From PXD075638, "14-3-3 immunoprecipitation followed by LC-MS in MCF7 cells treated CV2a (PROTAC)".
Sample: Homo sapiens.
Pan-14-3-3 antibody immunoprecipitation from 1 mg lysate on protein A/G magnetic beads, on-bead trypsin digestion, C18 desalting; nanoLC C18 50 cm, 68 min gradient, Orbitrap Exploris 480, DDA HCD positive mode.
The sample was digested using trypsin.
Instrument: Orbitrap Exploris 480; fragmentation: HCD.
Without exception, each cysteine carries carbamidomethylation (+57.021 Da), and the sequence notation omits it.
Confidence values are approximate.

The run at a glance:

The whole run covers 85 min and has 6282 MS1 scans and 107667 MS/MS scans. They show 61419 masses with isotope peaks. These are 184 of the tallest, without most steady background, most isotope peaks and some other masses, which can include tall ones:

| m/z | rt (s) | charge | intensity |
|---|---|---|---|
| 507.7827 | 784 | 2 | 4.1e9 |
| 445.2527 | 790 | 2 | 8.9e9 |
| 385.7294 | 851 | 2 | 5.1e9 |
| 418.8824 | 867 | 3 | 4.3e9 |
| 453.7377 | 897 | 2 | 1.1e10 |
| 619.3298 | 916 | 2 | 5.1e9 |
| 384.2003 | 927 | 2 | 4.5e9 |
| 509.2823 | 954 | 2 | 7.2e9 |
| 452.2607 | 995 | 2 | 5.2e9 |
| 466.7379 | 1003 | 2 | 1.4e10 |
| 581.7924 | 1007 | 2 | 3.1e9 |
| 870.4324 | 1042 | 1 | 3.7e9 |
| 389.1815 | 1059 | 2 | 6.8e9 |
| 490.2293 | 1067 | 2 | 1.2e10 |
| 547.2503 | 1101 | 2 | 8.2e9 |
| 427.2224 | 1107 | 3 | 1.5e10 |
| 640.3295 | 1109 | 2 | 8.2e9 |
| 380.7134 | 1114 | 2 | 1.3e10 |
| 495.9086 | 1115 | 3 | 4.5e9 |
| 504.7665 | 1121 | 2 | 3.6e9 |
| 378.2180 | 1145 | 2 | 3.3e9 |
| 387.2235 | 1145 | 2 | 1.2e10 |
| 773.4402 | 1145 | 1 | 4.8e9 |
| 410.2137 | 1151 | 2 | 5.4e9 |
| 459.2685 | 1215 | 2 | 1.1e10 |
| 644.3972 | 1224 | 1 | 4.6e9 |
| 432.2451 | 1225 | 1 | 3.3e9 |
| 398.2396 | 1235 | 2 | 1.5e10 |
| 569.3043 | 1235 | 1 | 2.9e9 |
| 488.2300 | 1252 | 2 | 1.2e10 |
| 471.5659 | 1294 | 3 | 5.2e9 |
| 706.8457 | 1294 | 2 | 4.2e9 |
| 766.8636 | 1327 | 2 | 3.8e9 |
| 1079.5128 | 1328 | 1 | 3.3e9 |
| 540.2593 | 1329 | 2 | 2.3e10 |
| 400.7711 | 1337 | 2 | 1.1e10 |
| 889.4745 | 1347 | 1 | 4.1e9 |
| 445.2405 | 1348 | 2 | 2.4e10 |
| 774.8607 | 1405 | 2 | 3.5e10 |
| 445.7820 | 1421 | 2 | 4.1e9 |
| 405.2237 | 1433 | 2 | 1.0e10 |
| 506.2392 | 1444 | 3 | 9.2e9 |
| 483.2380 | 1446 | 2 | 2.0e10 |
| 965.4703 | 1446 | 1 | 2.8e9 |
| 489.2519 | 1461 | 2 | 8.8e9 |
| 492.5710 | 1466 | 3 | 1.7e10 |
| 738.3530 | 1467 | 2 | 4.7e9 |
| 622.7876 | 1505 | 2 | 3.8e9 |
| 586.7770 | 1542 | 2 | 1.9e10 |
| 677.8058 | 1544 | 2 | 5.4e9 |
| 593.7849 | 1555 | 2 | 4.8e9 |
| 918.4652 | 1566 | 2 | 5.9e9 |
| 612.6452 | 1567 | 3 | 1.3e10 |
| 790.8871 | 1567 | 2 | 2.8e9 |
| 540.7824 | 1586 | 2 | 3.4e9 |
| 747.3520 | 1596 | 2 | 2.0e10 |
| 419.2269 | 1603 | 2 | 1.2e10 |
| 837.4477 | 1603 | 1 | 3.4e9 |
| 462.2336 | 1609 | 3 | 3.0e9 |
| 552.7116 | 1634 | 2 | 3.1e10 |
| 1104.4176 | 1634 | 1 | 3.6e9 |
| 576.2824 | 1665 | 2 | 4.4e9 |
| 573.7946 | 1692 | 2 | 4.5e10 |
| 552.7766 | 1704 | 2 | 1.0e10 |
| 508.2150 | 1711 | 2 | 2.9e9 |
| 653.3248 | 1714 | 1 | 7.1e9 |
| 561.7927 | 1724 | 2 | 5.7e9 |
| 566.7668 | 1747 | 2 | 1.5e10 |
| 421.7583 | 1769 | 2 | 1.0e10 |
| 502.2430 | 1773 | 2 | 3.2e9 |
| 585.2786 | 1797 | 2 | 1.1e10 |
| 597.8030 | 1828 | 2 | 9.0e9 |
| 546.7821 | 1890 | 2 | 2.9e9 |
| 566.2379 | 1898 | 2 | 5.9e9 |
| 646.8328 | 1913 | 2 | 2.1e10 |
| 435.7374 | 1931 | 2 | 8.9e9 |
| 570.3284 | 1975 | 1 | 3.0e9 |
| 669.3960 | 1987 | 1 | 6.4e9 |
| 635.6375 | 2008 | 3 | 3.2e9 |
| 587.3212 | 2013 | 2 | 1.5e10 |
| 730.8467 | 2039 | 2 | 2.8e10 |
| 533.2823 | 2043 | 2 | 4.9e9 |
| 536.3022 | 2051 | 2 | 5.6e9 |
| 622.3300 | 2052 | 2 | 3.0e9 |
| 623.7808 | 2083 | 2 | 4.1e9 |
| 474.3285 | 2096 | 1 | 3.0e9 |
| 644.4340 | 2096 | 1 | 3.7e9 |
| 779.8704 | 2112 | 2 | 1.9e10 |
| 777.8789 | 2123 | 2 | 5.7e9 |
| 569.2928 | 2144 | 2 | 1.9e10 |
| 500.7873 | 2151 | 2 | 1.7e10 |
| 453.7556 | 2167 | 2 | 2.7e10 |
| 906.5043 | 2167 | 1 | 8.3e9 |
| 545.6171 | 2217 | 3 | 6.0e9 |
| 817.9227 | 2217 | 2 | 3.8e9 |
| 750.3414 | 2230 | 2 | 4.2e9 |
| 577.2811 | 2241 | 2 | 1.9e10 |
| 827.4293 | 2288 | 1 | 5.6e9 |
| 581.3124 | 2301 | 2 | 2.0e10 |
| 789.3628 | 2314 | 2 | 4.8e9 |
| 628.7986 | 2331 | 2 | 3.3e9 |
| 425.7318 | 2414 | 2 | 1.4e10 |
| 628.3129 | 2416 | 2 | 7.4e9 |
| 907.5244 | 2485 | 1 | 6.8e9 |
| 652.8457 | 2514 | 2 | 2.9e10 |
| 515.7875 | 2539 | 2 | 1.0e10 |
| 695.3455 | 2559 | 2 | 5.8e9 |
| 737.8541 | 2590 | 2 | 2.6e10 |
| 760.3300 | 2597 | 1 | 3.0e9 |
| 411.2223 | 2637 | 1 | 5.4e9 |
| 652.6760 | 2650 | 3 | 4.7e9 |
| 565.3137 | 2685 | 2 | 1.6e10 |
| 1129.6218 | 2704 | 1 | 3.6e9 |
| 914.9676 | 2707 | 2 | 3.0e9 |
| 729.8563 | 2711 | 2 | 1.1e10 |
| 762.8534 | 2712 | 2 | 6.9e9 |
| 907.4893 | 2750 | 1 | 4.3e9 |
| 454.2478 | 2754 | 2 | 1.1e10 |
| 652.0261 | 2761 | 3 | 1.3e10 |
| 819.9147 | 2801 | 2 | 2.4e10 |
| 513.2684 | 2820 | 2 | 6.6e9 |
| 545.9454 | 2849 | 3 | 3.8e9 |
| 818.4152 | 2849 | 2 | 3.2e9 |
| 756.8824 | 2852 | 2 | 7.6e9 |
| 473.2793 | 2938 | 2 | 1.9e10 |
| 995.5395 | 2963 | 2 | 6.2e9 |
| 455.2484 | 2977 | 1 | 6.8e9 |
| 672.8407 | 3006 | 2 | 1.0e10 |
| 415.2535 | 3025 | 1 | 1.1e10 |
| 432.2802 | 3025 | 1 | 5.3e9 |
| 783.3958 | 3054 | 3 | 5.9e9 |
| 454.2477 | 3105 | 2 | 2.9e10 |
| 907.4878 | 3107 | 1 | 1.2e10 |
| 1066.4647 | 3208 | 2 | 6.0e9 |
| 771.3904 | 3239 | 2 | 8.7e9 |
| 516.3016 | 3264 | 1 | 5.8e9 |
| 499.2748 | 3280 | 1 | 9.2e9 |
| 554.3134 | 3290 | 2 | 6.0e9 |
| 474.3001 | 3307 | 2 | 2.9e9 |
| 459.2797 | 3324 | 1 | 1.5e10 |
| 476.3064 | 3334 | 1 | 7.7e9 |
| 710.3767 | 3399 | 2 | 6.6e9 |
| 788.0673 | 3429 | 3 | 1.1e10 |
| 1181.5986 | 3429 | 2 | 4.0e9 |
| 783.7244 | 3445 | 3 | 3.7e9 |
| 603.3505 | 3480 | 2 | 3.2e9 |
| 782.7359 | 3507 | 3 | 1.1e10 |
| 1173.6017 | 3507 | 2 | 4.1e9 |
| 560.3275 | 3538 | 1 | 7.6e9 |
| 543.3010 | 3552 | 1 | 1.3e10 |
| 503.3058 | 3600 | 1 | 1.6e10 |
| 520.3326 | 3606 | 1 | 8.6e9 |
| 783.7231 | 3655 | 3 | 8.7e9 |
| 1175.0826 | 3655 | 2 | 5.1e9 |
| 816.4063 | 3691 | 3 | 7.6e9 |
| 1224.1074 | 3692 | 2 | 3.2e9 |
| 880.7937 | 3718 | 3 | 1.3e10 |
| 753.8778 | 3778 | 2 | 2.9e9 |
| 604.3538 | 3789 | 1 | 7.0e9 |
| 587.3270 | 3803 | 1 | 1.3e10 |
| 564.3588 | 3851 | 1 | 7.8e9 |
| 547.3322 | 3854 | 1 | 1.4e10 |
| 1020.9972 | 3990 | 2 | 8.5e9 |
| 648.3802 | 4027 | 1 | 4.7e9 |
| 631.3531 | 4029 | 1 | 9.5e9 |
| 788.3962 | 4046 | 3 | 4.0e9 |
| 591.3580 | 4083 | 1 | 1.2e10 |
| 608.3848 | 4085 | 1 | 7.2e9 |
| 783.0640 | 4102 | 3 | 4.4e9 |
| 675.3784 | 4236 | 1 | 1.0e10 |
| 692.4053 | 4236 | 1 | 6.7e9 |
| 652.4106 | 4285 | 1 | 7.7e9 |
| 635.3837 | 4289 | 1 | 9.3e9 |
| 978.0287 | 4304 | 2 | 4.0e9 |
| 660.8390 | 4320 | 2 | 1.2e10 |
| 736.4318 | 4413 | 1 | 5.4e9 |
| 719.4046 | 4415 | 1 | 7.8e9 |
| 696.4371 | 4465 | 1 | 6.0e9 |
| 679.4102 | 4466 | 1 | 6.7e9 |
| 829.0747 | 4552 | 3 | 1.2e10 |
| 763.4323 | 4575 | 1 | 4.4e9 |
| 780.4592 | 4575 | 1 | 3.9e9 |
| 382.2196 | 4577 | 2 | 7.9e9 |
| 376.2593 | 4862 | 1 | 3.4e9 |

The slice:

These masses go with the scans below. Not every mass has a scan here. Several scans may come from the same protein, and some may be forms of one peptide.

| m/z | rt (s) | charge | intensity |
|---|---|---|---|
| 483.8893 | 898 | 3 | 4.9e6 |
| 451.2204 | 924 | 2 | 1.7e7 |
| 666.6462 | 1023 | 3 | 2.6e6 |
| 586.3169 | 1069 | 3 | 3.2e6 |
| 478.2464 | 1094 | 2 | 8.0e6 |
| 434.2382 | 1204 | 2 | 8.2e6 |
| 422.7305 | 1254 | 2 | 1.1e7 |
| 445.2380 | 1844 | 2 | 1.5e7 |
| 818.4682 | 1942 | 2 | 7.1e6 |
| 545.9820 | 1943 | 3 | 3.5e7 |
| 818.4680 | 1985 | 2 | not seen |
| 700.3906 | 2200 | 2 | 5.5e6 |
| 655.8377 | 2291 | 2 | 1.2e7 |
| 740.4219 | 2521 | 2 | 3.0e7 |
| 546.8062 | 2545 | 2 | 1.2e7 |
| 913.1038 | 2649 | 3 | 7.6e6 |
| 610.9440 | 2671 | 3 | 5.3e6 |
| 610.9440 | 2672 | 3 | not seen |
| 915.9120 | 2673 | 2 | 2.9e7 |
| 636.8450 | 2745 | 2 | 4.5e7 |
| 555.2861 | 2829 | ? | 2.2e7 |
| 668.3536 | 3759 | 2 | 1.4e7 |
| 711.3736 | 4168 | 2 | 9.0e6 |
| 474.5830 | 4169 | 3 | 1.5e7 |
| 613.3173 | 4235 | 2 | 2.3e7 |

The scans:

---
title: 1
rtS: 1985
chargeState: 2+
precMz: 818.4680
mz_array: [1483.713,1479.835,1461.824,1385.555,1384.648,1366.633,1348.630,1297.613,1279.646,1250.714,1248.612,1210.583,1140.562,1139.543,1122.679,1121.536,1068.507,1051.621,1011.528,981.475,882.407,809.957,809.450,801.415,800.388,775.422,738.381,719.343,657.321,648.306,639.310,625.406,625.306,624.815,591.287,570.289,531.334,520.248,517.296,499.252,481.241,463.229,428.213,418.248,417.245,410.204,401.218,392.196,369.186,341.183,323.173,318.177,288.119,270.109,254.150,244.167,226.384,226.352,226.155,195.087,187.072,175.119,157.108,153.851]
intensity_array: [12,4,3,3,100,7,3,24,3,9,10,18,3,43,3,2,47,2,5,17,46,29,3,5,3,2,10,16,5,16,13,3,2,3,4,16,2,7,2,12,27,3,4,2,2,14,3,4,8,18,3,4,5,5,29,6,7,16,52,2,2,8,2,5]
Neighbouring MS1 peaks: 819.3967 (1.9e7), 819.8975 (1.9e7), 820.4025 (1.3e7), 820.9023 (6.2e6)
Putative peptide: RLLLEQGAAVAQPNR (0.75)
Assigned peaks:
* 175.119 = y1 +R
* 1011.528 = y10
* 1140.562 = y11 +E
* 1479.835 = y14 +LLL
* 625.406 = b5
* 1051.621 = b10
* 1122.679 = b11 +A
* 1250.714 = b12 +Q
* 1461.824 = b14 +PN
* 157.108 = y1-H2O
* 369.186 = y3-NH3
* 738.381 = y7-NH3
* 809.450 = precursor-H2O^2
* 809.957 = precursor-NH3^2

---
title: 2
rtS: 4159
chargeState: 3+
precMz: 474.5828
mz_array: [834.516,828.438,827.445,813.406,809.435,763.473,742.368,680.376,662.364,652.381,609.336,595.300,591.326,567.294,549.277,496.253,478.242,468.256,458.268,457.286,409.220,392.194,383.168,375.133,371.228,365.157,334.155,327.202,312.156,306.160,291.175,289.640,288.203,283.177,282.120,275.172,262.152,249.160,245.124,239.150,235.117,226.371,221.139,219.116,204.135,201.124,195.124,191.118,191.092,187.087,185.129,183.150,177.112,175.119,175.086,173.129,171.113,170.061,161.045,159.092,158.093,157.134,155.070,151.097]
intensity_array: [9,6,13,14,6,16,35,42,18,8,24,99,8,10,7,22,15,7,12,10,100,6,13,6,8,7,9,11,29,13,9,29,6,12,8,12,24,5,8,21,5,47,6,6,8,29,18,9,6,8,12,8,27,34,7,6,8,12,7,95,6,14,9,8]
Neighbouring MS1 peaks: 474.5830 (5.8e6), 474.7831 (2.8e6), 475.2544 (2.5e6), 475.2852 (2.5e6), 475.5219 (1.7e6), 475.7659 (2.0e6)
Putative peptide: SGHTLLAFWFSR (0.99)
Assigned peaks:
* 175.119 = y1 +R
* 262.152 = y2 +S
* 409.220 = y3 +F
* 595.300 = y4 +W
* 742.368 = y5 +F
* 813.406 = y6 +A
* 282.120 = b3 +SGH
* 383.168 = b4 +T
* 496.253 = b5 +L
* 609.336 = b6 +L
* 680.376 = b7 +A
* 827.445 = b8 +F
* 158.093 = y1-NH3
* 245.124 = y2-NH3
* 392.194 = y3-NH3
* 289.640 = y4-NH3^2
* 365.157 = b4-H2O
* 478.242 = b5-H2O
* 591.326 = b6-H2O
* 662.364 = b7-H2O
* 809.435 = b8-H2O
* 468.256 = a5
* 652.381 = a7
* 157.134 = int(LA-CO)
* 185.129 = int(LA)
* 306.160 = int(FW-CO)
* 334.155 = int(FW)
* 159.092 = W immonium

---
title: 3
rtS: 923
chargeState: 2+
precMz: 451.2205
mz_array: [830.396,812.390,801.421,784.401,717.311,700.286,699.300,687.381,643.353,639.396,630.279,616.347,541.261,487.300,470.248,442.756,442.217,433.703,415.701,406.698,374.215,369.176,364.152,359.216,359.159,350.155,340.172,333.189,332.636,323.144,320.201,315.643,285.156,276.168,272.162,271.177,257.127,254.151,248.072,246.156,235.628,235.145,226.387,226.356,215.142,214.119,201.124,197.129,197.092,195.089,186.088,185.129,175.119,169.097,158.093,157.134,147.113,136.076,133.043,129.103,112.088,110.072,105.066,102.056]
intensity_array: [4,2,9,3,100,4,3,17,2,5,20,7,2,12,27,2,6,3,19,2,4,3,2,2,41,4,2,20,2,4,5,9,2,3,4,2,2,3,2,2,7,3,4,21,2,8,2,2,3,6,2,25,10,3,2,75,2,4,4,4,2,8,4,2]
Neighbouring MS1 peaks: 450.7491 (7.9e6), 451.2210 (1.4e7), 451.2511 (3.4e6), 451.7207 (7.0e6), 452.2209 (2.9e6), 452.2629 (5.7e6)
Putative peptide: ALSCHGTR (0.99)
Assigned peaks:
* 175.119 = y1 +R
* 276.168 = y2 +T
* 333.189 = y3 +G
* 470.248 = y4 +H
* 235.628 = y4^2
* 630.279 = y5 +C
* 315.643 = y5^2
* 717.311 = y6 +S
* 359.159 = y6^2
* 830.396 = y7 +L
* 415.701 = y7^2
* 185.129 = b2 +AL
* 272.162 = b3 +S
* 158.093 = y1-NH3
* 699.300 = y6-H2O
* 700.286 = y6-NH3
* 350.155 = y6-H2O^2
* 812.390 = y7-H2O
* 406.698 = y7-H2O^2
* 254.151 = b3-H2O
* 157.134 = a2
* 442.217 = precursor-H2O^2
* 195.089 = int(HG)
* 201.124 = int(LS)
* 248.072 = int(SC)
* 110.072 = H immonium
* 112.088 = R-NH3 immonium
* 133.043 = C(cam) immonium

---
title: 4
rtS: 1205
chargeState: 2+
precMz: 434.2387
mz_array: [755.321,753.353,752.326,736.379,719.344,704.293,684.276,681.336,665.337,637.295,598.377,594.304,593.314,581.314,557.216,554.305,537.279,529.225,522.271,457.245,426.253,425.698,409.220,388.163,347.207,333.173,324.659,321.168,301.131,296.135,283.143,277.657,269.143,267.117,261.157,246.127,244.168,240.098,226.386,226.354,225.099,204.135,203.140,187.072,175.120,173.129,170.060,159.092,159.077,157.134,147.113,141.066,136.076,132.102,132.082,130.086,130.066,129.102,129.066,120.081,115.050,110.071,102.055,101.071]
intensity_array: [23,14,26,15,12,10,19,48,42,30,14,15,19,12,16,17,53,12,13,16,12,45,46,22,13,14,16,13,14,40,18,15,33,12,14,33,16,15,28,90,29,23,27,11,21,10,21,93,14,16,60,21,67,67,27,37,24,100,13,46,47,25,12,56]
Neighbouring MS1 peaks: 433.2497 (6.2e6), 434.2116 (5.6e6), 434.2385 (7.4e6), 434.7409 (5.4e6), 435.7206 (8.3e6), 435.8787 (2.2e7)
Putative peptide: SHAIQQAL (0.70) or SHALQQAL (0.25)
Assigned peaks (top candidate):
* 132.102 = y1 +L
* 203.140 = y2 +A
* 225.099 = b2 +SH
* 296.135 = b3 +A
* 409.220 = b4 +I
* 537.279 = b5 +Q
* 269.143 = b5^2
* 665.337 = b6 +Q
* 333.173 = b6^2
* 736.379 = b7 +A
* 324.659 = b6-NH3^2
* 719.344 = b7-NH3
* 101.071 = Q immonium
* 110.071 = H immonium

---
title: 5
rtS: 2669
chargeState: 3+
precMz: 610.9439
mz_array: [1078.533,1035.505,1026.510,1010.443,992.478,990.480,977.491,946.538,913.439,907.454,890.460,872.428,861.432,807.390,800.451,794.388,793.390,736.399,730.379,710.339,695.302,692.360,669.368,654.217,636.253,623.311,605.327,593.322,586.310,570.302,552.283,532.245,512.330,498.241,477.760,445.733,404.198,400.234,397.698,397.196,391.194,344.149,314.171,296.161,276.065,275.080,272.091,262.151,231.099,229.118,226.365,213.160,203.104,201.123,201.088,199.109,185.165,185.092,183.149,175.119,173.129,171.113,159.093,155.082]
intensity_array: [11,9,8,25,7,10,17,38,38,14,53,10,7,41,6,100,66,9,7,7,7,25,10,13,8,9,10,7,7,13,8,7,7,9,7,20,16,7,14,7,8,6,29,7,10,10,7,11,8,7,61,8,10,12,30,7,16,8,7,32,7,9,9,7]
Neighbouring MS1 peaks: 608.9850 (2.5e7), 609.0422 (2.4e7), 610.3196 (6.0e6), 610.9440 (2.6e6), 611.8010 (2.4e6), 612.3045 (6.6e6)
Putative peptide: DCSYGAVTSPTSTLESR (0.99)
Assigned peaks:
* 175.119 = y1 +R
* 262.151 = y2 +S
* 391.194 = y3 +E
* 605.327 = y5 +TL
* 692.360 = y6 +S
* 890.460 = y8 +PT
* 445.733 = y8^2
* 977.491 = y9 +S
* 1078.533 = y10 +T
* 276.065 = b2 +DC
* 654.217 = b6
Probably mixed in: SRGPATVEDLPSAFEEK/3 at m/z 611.64, with b6 570.302, b7 669.368, y6 710.339, y7 807.390, b9 913.439, y9 1035.505

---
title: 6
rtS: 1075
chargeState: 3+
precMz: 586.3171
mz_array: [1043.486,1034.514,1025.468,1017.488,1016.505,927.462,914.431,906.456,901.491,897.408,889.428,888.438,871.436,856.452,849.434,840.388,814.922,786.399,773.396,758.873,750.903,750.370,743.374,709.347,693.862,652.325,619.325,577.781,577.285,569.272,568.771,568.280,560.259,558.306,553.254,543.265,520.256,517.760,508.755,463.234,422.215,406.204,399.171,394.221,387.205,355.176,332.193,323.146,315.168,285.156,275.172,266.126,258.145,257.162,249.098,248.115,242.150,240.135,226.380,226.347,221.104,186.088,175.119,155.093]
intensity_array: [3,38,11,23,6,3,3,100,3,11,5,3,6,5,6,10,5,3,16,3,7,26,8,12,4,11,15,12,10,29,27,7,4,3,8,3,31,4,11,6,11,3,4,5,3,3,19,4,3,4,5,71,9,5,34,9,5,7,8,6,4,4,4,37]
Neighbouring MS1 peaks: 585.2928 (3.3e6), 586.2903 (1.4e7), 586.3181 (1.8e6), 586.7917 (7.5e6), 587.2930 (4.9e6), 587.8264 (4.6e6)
Putative peptide: KELGSGGNIKPWQSQK (0.90)
Assigned peaks:
* 275.172 = y2 +QK
* 773.396 = y6
* 387.205 = y6^2
* 901.491 = y7 +K
* 693.862 = y13^2
* 814.922 = y15^2 +EL
* 258.145 = b2 +KE
* 315.168 = b7^2
* 743.374 = b8 +N
* 856.452 = b9 +I
* 257.162 = y2-H2O
* 240.135 = b2-H2O

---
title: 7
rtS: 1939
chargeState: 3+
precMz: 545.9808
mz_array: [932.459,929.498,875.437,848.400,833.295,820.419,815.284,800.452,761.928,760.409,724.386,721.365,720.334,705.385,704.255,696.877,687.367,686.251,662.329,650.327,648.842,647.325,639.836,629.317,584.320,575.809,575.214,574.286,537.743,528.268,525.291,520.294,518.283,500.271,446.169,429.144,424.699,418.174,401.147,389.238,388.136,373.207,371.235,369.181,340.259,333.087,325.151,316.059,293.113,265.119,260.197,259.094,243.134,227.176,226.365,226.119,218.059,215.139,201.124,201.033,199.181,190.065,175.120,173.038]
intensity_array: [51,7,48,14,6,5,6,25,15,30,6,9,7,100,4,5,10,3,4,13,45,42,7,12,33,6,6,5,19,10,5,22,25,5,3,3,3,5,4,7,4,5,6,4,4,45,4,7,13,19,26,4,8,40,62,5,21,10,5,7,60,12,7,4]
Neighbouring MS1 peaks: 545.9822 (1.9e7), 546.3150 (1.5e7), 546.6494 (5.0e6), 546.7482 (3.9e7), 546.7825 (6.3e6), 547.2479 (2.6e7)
Putative peptide: LLLEQGAAVAQPNRR (0.90)
Assigned peaks:
* 175.120 = y1 +R
* 520.294 = y10^2
* 584.320 = y11^2 +Q
* 648.842 = y12^2 +E
* 705.385 = y13^2 +L
* 761.928 = y14^2 +L
* 227.176 = b2 +LL
* 340.259 = b3 +L
* 525.291 = y4-NH3
* 724.386 = y6-NH3
* 575.809 = y11-NH3^2
* 639.836 = y12-H2O^2
* 696.877 = y13-NH3^2
* 199.181 = a2
Probably mixed in: CGDLEEELK/2 at m/z 546.75, with b2 218.059, y2 260.197, b3 333.087, y3 389.238, b4 446.169, y4 518.283, b5 575.214, y5 647.325, b6 704.255, y6 760.409, b7 833.295, y7 875.437, y8 932.459

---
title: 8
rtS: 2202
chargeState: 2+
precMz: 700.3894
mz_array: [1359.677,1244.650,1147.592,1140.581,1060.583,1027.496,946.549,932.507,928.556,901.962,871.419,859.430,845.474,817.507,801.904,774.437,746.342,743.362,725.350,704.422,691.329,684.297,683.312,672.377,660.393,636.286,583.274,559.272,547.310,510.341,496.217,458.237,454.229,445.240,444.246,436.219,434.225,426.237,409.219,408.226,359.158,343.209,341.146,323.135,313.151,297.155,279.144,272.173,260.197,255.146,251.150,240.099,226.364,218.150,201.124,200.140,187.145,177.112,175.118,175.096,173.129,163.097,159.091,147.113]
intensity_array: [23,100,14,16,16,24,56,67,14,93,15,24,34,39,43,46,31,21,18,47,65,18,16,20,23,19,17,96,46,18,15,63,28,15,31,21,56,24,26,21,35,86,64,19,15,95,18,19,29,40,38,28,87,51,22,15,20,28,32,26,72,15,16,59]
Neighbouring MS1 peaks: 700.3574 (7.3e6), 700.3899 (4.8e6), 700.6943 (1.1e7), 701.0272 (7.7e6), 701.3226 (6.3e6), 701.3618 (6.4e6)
Putative peptide: [-17.0265]-QQTIELGHHILK (0.99)
Assigned peaks:
* 147.113 = y1 +K
* 260.197 = y2 +L
* 510.341 = y4 +HI
* 704.422 = y6 +GH
* 817.507 = y7 +L
* 946.549 = y8 +E
* 240.099 = b2 +[-17.0265]-QQ
* 341.146 = b3 +T
* 454.229 = b4 +I
* 583.274 = b5 +E
* 1027.496 = b9
* 1140.581 = b10 +I
* 323.135 = b3-H2O
* 436.219 = b4-H2O
* 313.151 = a3
* 426.237 = a4

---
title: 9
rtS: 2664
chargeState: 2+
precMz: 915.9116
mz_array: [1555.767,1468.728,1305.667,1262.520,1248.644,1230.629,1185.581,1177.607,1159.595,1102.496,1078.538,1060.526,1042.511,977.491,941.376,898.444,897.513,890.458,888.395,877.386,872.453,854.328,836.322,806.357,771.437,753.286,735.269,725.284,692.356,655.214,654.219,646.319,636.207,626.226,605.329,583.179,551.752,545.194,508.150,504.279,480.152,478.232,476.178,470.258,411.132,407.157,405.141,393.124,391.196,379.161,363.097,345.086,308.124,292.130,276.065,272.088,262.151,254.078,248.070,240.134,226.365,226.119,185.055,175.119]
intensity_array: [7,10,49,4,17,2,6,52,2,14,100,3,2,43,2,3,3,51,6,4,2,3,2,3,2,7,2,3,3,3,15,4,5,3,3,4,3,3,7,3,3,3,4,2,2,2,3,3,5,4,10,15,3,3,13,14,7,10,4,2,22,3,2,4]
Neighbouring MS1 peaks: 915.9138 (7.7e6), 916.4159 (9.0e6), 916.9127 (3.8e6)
Same neutral mass as scan 5, in a different charge state and at about the same time. Recurring here: that scan's y1, y2, y3, y5, y6, y8, y9 and y10.
Putative peptide: DCSYGAVTSPTSTLESR (0.99)
Assigned peaks:
* 175.119 = y1 +R
* 262.151 = y2 +S
* 391.196 = y3 +E
* 504.279 = y4 +L
* 605.329 = y5 +T
* 692.356 = y6 +S
* 890.458 = y8 +PT
* 977.491 = y9 +S
* 1078.538 = y10 +T
* 1177.607 = y11 +V
* 1248.644 = y12 +A
* 1305.667 = y13 +G
* 1468.728 = y14 +Y
* 1555.767 = y15 +S
* 276.065 = b2 +DC
* 363.097 = b3 +S
* 583.179 = b5 +YG
* 654.219 = b6 +A
* 753.286 = b7 +V
* 854.328 = b8 +T
* 941.376 = b9 +S
* 872.453 = y8-H2O
* 1060.526 = y10-H2O
* 1159.595 = y11-H2O
* 1230.629 = y12-H2O
* 345.086 = b3-H2O
* 508.150 = b4-H2O
* 636.207 = b6-H2O
* 836.322 = b8-H2O
* 248.070 = a2
* 626.226 = a6
* 292.130 = int(YGA)
* 308.124 = int(SYG)
* 379.161 = int(SYGA)
* 393.124 = int(CSY-H2O)
* 411.132 = int(CSY)

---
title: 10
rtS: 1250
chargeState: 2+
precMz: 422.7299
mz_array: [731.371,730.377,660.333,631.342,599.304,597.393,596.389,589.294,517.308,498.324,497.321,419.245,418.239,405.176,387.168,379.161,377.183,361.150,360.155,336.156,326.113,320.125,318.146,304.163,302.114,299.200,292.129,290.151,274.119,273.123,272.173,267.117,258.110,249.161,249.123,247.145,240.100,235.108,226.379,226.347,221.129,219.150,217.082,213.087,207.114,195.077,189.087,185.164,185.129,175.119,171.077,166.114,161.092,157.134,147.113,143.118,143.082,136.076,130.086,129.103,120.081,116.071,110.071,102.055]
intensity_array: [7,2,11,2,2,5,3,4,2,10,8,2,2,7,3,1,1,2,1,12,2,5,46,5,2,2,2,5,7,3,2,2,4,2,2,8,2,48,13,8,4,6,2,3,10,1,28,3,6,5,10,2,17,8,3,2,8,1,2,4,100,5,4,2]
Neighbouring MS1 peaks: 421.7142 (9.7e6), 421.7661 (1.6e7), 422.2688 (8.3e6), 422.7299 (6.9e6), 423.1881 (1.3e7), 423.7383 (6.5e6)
Putative peptide: LAAGLDER (0.90)
Assigned peaks:
* 175.119 = y1 +R
* 304.163 = y2 +E
* 589.294 = y5 +GLD
* 660.333 = y6 +A
* 731.371 = y7 +A
* 185.129 = b2 +LA
* 157.134 = a2
* 102.055 = E immonium

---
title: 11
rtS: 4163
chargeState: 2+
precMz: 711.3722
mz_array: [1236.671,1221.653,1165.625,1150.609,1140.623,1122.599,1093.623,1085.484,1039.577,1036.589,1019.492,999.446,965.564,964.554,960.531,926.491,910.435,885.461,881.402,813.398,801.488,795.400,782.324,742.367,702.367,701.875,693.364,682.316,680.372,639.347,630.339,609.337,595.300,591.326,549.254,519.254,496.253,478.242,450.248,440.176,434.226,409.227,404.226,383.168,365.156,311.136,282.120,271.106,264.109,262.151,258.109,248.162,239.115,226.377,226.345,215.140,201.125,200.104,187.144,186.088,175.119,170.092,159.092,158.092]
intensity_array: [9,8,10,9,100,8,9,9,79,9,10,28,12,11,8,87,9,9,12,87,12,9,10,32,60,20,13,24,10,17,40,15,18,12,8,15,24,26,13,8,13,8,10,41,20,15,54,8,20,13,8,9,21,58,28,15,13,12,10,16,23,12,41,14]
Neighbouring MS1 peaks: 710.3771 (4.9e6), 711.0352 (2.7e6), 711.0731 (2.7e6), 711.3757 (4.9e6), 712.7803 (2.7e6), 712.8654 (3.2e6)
Same neutral mass as scan 2, in a different charge state and at about the same time. Recurring here: scan 2's b5, b6, b7, y1, y2, y4, y5 and y6.
Putative peptide: SGHTLLAFWFSR (0.99)
Assigned peaks:
* 175.119 = y1 +R
* 262.151 = y2 +S
* 595.300 = y4 +WF
* 742.367 = y5 +F
* 813.398 = y6 +A
* 926.491 = y7 +L
* 1039.577 = y8 +L
* 1140.623 = y9 +T
* 639.347 = y10^2 +H
* 282.120 = b3 +SGH
* 383.168 = b4 +T
* 496.253 = b5 +L
* 609.337 = b6 +L
* 680.372 = b7 +A
* 158.092 = y1-NH3
* 795.400 = y6-H2O
* 630.339 = y10-H2O^2
* 264.109 = b3-H2O
* 365.156 = b4-H2O
* 478.242 = b5-H2O
* 591.326 = b6-H2O
* 702.367 = precursor-H2O^2
* 187.144 = int(TL-CO)
* 215.140 = int(TL)
* 239.115 = int(HT)
* 159.092 = W immonium

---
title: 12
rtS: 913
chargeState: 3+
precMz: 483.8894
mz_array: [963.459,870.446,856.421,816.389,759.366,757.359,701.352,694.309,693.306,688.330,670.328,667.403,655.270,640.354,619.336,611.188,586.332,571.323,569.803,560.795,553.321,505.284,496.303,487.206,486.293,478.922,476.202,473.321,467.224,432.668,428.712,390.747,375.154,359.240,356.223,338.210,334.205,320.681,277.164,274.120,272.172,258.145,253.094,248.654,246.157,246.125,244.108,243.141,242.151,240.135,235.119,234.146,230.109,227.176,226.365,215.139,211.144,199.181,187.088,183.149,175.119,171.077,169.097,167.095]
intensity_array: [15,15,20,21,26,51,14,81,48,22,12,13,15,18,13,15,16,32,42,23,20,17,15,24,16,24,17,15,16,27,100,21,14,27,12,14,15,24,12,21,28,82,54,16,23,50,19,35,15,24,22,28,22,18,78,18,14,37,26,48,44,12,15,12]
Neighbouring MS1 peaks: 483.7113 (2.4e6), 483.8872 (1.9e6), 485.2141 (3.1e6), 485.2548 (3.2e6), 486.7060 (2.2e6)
Putative peptide: HDPHFDDTPAAAR (0.99)
Assigned peaks:
* 175.119 = y1 +R
* 246.157 = y2 +A
* 586.332 = y6
* 701.352 = y7 +D
* 816.389 = y8 +D
* 963.459 = y9 +F
* 253.094 = b2 +HD
* 487.206 = b4 +PH
* 244.108 = b4^2
* 375.154 = b6^2 +FD
* 432.668 = b7^2 +D

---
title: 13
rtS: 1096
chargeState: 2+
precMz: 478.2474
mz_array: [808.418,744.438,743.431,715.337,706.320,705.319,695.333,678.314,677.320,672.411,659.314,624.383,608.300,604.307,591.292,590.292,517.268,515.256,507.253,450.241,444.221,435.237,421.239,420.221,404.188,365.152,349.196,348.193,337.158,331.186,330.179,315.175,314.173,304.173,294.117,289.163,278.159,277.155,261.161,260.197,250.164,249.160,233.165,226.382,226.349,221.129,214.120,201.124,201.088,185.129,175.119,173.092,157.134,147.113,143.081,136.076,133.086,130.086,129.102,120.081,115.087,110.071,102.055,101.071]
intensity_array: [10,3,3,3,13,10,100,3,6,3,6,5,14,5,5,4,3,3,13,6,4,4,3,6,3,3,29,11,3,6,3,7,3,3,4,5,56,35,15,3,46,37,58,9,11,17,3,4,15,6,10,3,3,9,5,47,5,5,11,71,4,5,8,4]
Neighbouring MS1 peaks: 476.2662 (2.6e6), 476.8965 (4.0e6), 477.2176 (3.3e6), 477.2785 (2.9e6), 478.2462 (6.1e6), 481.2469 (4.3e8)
Putative peptide: FLSTSSTGR (0.99)
Assigned peaks:
* 175.119 = y1 +R
* 420.221 = y4 +STG
* 507.253 = y5 +S
* 608.300 = y6 +T
* 695.333 = y7 +S
* 808.418 = y8 +L
* 261.161 = b2 +FL
* 348.193 = b3 +S
* 315.175 = y3-H2O
* 590.292 = y6-H2O
* 677.320 = y7-H2O
* 678.314 = y7-NH3
* 330.179 = b3-H2O
* 233.165 = a2
* 201.124 = int(LS)
* 120.081 = F immonium

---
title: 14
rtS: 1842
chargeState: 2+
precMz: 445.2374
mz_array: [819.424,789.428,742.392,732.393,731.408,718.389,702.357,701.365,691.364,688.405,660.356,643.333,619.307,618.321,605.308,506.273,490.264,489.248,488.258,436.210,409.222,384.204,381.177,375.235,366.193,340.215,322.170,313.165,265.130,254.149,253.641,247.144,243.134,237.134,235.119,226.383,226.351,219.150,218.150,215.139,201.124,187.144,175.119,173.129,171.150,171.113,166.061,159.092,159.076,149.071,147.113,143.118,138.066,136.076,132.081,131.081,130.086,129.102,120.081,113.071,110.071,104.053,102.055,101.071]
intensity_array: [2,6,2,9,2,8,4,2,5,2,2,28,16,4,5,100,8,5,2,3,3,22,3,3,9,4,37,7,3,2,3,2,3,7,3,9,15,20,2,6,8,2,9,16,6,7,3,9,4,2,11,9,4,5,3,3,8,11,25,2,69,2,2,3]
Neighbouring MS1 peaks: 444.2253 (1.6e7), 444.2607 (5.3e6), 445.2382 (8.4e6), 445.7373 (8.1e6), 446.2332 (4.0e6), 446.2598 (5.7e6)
Putative peptide: FVHPSFR (0.95)
Assigned peaks:
* 175.119 = y1 +R
* 409.222 = y3 +SF
* 506.273 = y4 +P
* 253.641 = y4^2
* 643.333 = y5 +H
* 322.170 = y5^2
* 247.144 = b2 +FV
* 384.204 = b3 +H
* 488.258 = y4-H2O
* 489.248 = y4-NH3
* 313.165 = y5-H2O^2
* 366.193 = b3-H2O
* 219.150 = a2
* 235.119 = int(HP)
* 237.134 = int(VH)
* 110.071 = H immonium
* 120.081 = F immonium

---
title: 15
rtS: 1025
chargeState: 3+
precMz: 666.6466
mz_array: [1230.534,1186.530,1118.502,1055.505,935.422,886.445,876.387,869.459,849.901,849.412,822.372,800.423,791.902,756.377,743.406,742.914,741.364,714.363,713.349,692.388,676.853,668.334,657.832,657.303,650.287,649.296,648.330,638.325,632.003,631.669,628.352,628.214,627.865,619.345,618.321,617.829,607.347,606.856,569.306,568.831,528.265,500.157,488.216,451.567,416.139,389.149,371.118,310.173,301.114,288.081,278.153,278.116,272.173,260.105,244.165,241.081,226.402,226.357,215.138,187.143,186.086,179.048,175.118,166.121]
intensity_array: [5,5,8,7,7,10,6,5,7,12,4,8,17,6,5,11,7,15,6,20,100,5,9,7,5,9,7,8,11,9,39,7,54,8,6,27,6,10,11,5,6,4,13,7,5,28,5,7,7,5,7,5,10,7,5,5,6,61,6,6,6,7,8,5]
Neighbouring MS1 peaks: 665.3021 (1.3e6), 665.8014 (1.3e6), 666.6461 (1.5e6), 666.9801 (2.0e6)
Putative peptide: GAGDDTEPPAAPARPRS[+79.9663]PR (0.80)
Assigned peaks:
* 175.118 = y1 +R
* 272.173 = y2 +P
* 676.853 = y12^2
* 741.364 = y13^2 +E
* 791.902 = y14^2 +T
* 849.412 = y15^2 +D
* 935.422 = y17^2 +GD
* 186.086 = b3 +GAG
* 301.114 = b4 +D
* 416.139 = b5 +D
* 627.865 = y12-H3PO4^2
* 668.334 = y12-NH3^2
* 692.388 = y13-H3PO4^2
* 742.914 = y14-H3PO4^2
* 800.423 = y15-H3PO4^2
* 886.445 = y17-H3PO4^2
* 628.214 = b7-H2O
* 288.081 = int(GDD)

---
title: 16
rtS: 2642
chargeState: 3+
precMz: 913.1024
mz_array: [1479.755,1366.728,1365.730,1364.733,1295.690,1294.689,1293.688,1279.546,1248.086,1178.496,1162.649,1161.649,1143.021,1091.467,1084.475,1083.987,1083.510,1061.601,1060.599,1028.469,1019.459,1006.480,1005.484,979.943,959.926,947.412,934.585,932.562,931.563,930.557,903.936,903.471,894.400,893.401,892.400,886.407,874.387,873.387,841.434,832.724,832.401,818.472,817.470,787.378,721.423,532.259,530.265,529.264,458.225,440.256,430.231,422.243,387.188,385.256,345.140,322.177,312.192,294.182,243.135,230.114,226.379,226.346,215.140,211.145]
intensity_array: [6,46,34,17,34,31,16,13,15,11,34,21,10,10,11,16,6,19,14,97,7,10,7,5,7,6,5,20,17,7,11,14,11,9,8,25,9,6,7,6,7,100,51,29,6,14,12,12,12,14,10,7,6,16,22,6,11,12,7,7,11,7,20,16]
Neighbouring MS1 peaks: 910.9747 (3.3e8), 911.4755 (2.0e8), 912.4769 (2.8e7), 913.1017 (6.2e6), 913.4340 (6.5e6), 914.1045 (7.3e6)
Putative peptide: ELPLTQPPSAHSSITSGSCPGTPEMR (0.90)
Assigned peaks:
* 532.259 = y4
* 787.378 = y7 +PGT
* 947.412 = y8 +C
* 1091.467 = y10 +GS
* 1178.496 = y11 +S
* 1279.546 = y12 +T
* 979.943 = y19^2
* 1028.469 = y20^2 +P
* 1143.021 = y22^2 +TQ
* 1248.086 = y24^2 +PL
* 832.401 = y24^3
* 243.135 = b2 +EL
* 1019.459 = y20-H2O^2
* 1083.987 = y21-NH3^2
* 322.177 = b3-H2O
* 215.140 = a2
* 312.192 = a3

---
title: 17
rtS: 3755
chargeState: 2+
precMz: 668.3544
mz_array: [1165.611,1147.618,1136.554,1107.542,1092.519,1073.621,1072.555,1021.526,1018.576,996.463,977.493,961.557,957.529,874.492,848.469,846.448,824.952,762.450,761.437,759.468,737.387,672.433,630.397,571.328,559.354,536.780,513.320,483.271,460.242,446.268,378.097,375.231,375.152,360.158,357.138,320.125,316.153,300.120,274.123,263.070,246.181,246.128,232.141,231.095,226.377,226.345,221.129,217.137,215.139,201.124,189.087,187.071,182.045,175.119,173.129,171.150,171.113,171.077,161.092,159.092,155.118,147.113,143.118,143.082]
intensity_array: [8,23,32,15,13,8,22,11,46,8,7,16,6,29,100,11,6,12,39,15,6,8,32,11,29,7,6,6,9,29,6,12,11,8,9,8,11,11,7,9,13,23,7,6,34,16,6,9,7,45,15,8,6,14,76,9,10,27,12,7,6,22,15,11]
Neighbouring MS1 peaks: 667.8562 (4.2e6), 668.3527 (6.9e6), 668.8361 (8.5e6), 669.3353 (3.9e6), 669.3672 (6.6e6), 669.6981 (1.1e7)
Putative peptide: STEGLSMALASLR (0.99)
Assigned peaks:
* 175.119 = y1 +R
* 375.231 = y3 +SL
* 559.354 = y5 +LA
* 630.397 = y6 +A
* 761.437 = y7 +M
* 848.469 = y8 +S
* 961.557 = y9 +L
* 1018.576 = y10 +G
* 1147.618 = y11 +E
* 189.087 = b2 +ST
* 375.152 = b4 +EG
* 171.077 = b2-H2O
* 300.120 = b3-H2O
* 357.138 = b4-H2O
* 161.092 = a2

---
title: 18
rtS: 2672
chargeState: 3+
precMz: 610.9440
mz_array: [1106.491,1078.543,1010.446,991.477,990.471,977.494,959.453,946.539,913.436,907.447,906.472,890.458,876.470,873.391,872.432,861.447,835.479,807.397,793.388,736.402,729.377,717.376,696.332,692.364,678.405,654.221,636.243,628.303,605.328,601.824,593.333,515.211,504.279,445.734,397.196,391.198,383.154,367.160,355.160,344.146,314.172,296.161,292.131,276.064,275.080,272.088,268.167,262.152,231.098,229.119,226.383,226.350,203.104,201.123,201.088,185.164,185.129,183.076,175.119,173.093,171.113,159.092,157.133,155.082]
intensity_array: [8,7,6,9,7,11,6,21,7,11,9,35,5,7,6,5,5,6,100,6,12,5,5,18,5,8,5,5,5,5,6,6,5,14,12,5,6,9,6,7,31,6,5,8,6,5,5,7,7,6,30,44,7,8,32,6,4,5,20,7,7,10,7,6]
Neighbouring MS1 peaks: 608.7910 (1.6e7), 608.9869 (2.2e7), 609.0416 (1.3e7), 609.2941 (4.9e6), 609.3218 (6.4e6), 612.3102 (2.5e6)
Same precursor as scan 5 and at about the same time. The peaks in common include scan 5's y2, y3, y5, y6, y8, y8^2, y9 and y10.
Putative peptide: DCSYGAVTSPTSTLESR (0.99)
Assigned peaks:
* 175.119 = y1 +R
* 262.152 = y2 +S
* 391.198 = y3 +E
* 504.279 = y4 +L
* 605.328 = y5 +T
* 692.364 = y6 +S
* 890.458 = y8 +PT
* 445.734 = y8^2
* 977.494 = y9 +S
* 1078.543 = y10 +T
* 276.064 = b2 +DC
* 654.221 = b6
* 292.131 = int(YGA)
Probably mixed in: EAIIPGSVYDR/2 at m/z 610.32, with b2 201.088, b3 314.172, y6 696.332, y7 793.388, y8 906.472

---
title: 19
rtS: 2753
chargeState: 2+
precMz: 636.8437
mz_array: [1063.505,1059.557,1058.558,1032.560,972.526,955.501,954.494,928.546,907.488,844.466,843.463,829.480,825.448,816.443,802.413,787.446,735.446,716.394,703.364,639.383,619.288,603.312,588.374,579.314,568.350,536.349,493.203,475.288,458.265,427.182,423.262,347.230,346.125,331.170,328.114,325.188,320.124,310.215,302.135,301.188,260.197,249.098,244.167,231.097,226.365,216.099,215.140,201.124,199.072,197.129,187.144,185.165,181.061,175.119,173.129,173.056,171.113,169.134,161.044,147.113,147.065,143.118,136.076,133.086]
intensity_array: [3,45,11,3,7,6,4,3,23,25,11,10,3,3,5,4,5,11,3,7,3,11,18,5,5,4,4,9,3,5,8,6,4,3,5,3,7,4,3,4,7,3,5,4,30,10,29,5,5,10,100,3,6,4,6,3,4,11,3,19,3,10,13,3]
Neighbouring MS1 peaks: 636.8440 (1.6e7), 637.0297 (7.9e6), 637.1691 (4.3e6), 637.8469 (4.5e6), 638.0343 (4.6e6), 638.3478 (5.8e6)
Putative peptide: TLSQGSYLYLK (0.99)
Assigned peaks:
* 147.113 = y1 +K
* 260.197 = y2 +L
* 423.262 = y3 +Y
* 536.349 = y4 +L
* 843.463 = y7 +GSY
* 1058.558 = y9 +SQ
* 215.140 = b2 +TL
* 825.448 = y7-H2O
* 954.494 = y8-NH3
* 197.129 = b2-H2O
* 187.144 = a2
* 136.076 = Y immonium

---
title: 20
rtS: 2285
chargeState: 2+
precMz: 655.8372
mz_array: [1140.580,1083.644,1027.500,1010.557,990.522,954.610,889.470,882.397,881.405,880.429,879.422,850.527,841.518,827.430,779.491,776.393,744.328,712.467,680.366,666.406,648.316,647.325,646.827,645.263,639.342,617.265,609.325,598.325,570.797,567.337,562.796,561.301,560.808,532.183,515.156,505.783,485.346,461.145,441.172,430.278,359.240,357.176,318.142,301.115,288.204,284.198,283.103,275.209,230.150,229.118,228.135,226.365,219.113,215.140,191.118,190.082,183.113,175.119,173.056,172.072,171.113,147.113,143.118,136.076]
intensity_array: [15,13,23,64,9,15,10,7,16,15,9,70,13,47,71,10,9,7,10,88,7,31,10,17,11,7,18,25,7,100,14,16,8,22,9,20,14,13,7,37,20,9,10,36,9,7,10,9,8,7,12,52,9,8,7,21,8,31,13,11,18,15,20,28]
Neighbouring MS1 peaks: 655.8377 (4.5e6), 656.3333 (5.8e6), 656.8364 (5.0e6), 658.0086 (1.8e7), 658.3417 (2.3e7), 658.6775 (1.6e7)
Putative peptide: N[+0.9840]GQCALVHAALR (0.99)
Assigned peaks:
* 175.119 = y1 +R
* 288.204 = y2 +L
* 359.240 = y3 +A
* 430.278 = y4 +A
* 567.337 = y5 +H
* 666.406 = y6 +V
* 779.491 = y7 +L
* 850.527 = y8 +A
* 1010.557 = y9 +C
* 505.783 = y9^2
* 598.325 = y11^2 +GQ
* 173.056 = b2 +N[+0.9840]G
* 301.115 = b3 +Q
* 461.145 = b4 +C
* 532.183 = b5 +A
* 645.263 = b6 +L
* 561.301 = y10-NH3^2
* 283.103 = b3-H2O
* 515.156 = b5-NH3
* 646.827 = precursor-H2O^2
* 647.325 = precursor-NH3^2
* 284.198 = int(ALV)

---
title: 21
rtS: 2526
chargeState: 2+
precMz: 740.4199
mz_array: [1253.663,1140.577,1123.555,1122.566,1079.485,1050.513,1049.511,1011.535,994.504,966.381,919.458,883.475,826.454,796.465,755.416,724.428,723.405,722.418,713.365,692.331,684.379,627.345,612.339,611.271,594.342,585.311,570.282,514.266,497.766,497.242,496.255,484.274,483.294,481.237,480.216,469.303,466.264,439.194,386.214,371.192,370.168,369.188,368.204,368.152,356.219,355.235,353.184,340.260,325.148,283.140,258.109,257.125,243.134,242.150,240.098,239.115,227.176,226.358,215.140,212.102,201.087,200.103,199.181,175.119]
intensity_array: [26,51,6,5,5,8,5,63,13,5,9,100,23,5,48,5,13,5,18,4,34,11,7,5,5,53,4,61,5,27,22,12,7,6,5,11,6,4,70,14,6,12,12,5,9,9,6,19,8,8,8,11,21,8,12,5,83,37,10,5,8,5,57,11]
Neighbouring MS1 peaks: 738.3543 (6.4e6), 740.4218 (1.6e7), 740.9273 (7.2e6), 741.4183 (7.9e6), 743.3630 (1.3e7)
Against scan 7, the neutral mass is about 156.10 Da lighter. Shared peaks include that scan's b2, b3 and y1.
Putative peptide: LLLEQGAAVAQPNR (0.99)
Assigned peaks:
* 175.119 = y1 +R
* 386.214 = y3 +PN
* 585.311 = y5 +AQ
* 684.379 = y6 +V
* 755.416 = y7 +A
* 826.454 = y8 +A
* 883.475 = y9 +G
* 1011.535 = y10 +Q
* 1140.577 = y11 +E
* 1253.663 = y12 +L
* 227.176 = b2 +LL
* 340.260 = b3 +L
* 469.303 = b4 +E
* 368.204 = y3-H2O
* 369.188 = y3-NH3
* 497.242 = y4-NH3
* 994.504 = y10-NH3
* 1122.566 = y11-H2O
* 1123.555 = y11-NH3
* 199.181 = a2
* 200.103 = int(AQ)
* 212.102 = int(PN)
* 215.140 = int(LE-CO)
* 240.098 = int(EQ-H2O)
* 242.150 = int(AAV)
* 243.134 = int(LE)
* 257.125 = int(QGA)
* 258.109 = int(EQ)
* 353.184 = int(LEQ-H2O)
* 356.219 = int(LLE)
* 371.192 = int(LEQ)
* 484.274 = int(LLEQ)

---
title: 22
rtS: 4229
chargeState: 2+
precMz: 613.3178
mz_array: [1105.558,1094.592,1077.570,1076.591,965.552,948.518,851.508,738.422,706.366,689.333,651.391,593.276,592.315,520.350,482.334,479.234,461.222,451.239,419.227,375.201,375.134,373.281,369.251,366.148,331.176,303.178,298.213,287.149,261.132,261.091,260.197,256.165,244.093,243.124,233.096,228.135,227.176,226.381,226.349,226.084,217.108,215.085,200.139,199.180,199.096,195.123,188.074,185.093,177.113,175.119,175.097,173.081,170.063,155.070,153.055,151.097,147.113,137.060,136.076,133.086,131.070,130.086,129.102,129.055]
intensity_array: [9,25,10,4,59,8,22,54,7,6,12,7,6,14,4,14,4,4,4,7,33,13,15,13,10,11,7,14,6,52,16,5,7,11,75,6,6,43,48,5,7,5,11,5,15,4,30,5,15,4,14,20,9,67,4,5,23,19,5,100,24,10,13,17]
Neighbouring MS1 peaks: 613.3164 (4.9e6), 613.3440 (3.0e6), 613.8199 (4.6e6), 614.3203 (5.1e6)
Putative peptide: MENLSMFLIK (0.99)
Assigned peaks:
* 147.113 = y1 +K
* 260.197 = y2 +I
* 373.281 = y3 +L
* 520.350 = y4 +F
* 651.391 = y5 +M
* 738.422 = y6 +S
* 851.508 = y7 +L
* 965.552 = y8 +N
* 1094.592 = y9 +E
* 261.091 = b2 +ME
* 375.134 = b3 +N
* 129.102 = y1-H2O
* 130.086 = y1-NH3
* 948.518 = y8-NH3
* 1076.591 = y9-H2O
* 1077.570 = y9-NH3
* 233.096 = a2
* 366.148 = int(SMF)
* 479.234 = int(LSMF)

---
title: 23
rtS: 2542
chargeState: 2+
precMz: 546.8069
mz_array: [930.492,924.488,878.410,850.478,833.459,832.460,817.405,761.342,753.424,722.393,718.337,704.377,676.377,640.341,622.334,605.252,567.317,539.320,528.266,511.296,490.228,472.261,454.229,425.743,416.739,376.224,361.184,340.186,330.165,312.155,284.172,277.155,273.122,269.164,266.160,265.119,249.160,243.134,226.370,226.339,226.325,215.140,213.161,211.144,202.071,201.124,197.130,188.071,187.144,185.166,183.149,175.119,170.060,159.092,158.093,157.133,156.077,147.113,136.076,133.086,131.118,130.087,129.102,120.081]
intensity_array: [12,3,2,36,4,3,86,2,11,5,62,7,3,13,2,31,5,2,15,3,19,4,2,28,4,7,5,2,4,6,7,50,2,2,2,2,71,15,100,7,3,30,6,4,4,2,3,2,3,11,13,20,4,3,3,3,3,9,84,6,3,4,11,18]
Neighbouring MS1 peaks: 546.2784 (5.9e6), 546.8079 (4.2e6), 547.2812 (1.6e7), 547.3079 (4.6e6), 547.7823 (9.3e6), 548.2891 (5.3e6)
Putative peptide: LEPLENLHK (0.99)
Assigned peaks:
* 147.113 = y1 +K
* 284.172 = y2 +H
* 511.296 = y4 +NL
* 640.341 = y5 +E
* 753.424 = y6 +L
* 850.478 = y7 +P
* 425.743 = y7^2
* 243.134 = b2 +LE
* 340.186 = b3 +P
* 129.102 = y1-H2O
* 130.087 = y1-NH3
* 266.160 = y2-H2O
* 622.334 = y5-H2O
* 832.460 = y7-H2O
* 833.459 = y7-NH3
* 416.739 = y7-H2O^2
* 215.140 = a2

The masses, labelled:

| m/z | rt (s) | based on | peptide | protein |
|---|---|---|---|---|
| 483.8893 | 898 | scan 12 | HDPHFDDTPAAAR | CBARP |
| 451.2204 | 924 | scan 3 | ALSCHGTR | TANC2 |
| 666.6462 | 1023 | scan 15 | GAGDDTEPPAAPARPRS[+79.9663]PR (uncertain) | CBARP, if the peptide is right |
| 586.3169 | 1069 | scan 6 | KELGSGGNIKPWQSQK | TANC2 |
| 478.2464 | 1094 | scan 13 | FLSTSSTGR | CBARP |
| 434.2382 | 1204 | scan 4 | SHAIQQAL (I or L uncertain) | TANC2 (or a close relative) |
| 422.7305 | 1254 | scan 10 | LAAGLDER | CBARP |
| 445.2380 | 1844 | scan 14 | FVHPSFR | TANC2 |
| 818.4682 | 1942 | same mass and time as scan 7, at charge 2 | LLLEQGAAVAQPNRR | TANC2 |
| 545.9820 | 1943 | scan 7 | LLLEQGAAVAQPNRR | TANC2 |
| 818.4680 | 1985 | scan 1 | RLLLEQGAAVAQPNR (uncertain) | TANC2, if the peptide is right |
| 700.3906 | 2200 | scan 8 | [-17.0265]-QQTIELGHHILK | TANC2 |
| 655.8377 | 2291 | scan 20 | N[+0.9840]GQCALVHAALR | TANC2 |
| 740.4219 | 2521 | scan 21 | LLLEQGAAVAQPNR | TANC2 |
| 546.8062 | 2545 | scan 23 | LEPLENLHK | TANC2 |
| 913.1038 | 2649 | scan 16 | ELPLTQPPSAHSSITSGSCPGTPEMR | TANC2 |
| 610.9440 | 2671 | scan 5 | DCSYGAVTSPTSTLESR | TANC2 |
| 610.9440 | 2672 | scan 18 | DCSYGAVTSPTSTLESR | TANC2 |
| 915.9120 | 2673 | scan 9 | DCSYGAVTSPTSTLESR | TANC2 |
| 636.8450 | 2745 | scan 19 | TLSQGSYLYLK | TANC2 |
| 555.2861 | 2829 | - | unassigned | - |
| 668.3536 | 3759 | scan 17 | STEGLSMALASLR | TANC2 |
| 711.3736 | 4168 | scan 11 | SGHTLLAFWFSR | TANC2 |
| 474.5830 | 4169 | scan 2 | SGHTLLAFWFSR | TANC2 |
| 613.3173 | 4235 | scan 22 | MENLSMFLIK | TANC2 |

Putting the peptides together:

- Scans 2, 3, 4, 5, 6, 7, 8, 9, 11, 14, 16, 17, 18, 19, 20, 21, 22 and 23: 15 peptides of Protein TANC2 (TANC2, Q9HCD6). These scans cover residues 161-177, 203-218, 385-392, 413-438, 520-528, 648-658, 745-754, 762-768, 788-799, 807-818, 844-856, 950-961, 988-995 and 1052-1066 of its 1990 residues. 1 of the peptides could also come from a close relative. Scan 1 may belong here too.
- Scans 10, 12 and 13: 3 peptides of Voltage-dependent calcium channel beta subunit-associated regulatory protein (CBARP, Q8N350). These scans cover residues 122-130, 556-568 and 669-676 of its 705 residues. Scan 15 may belong here too.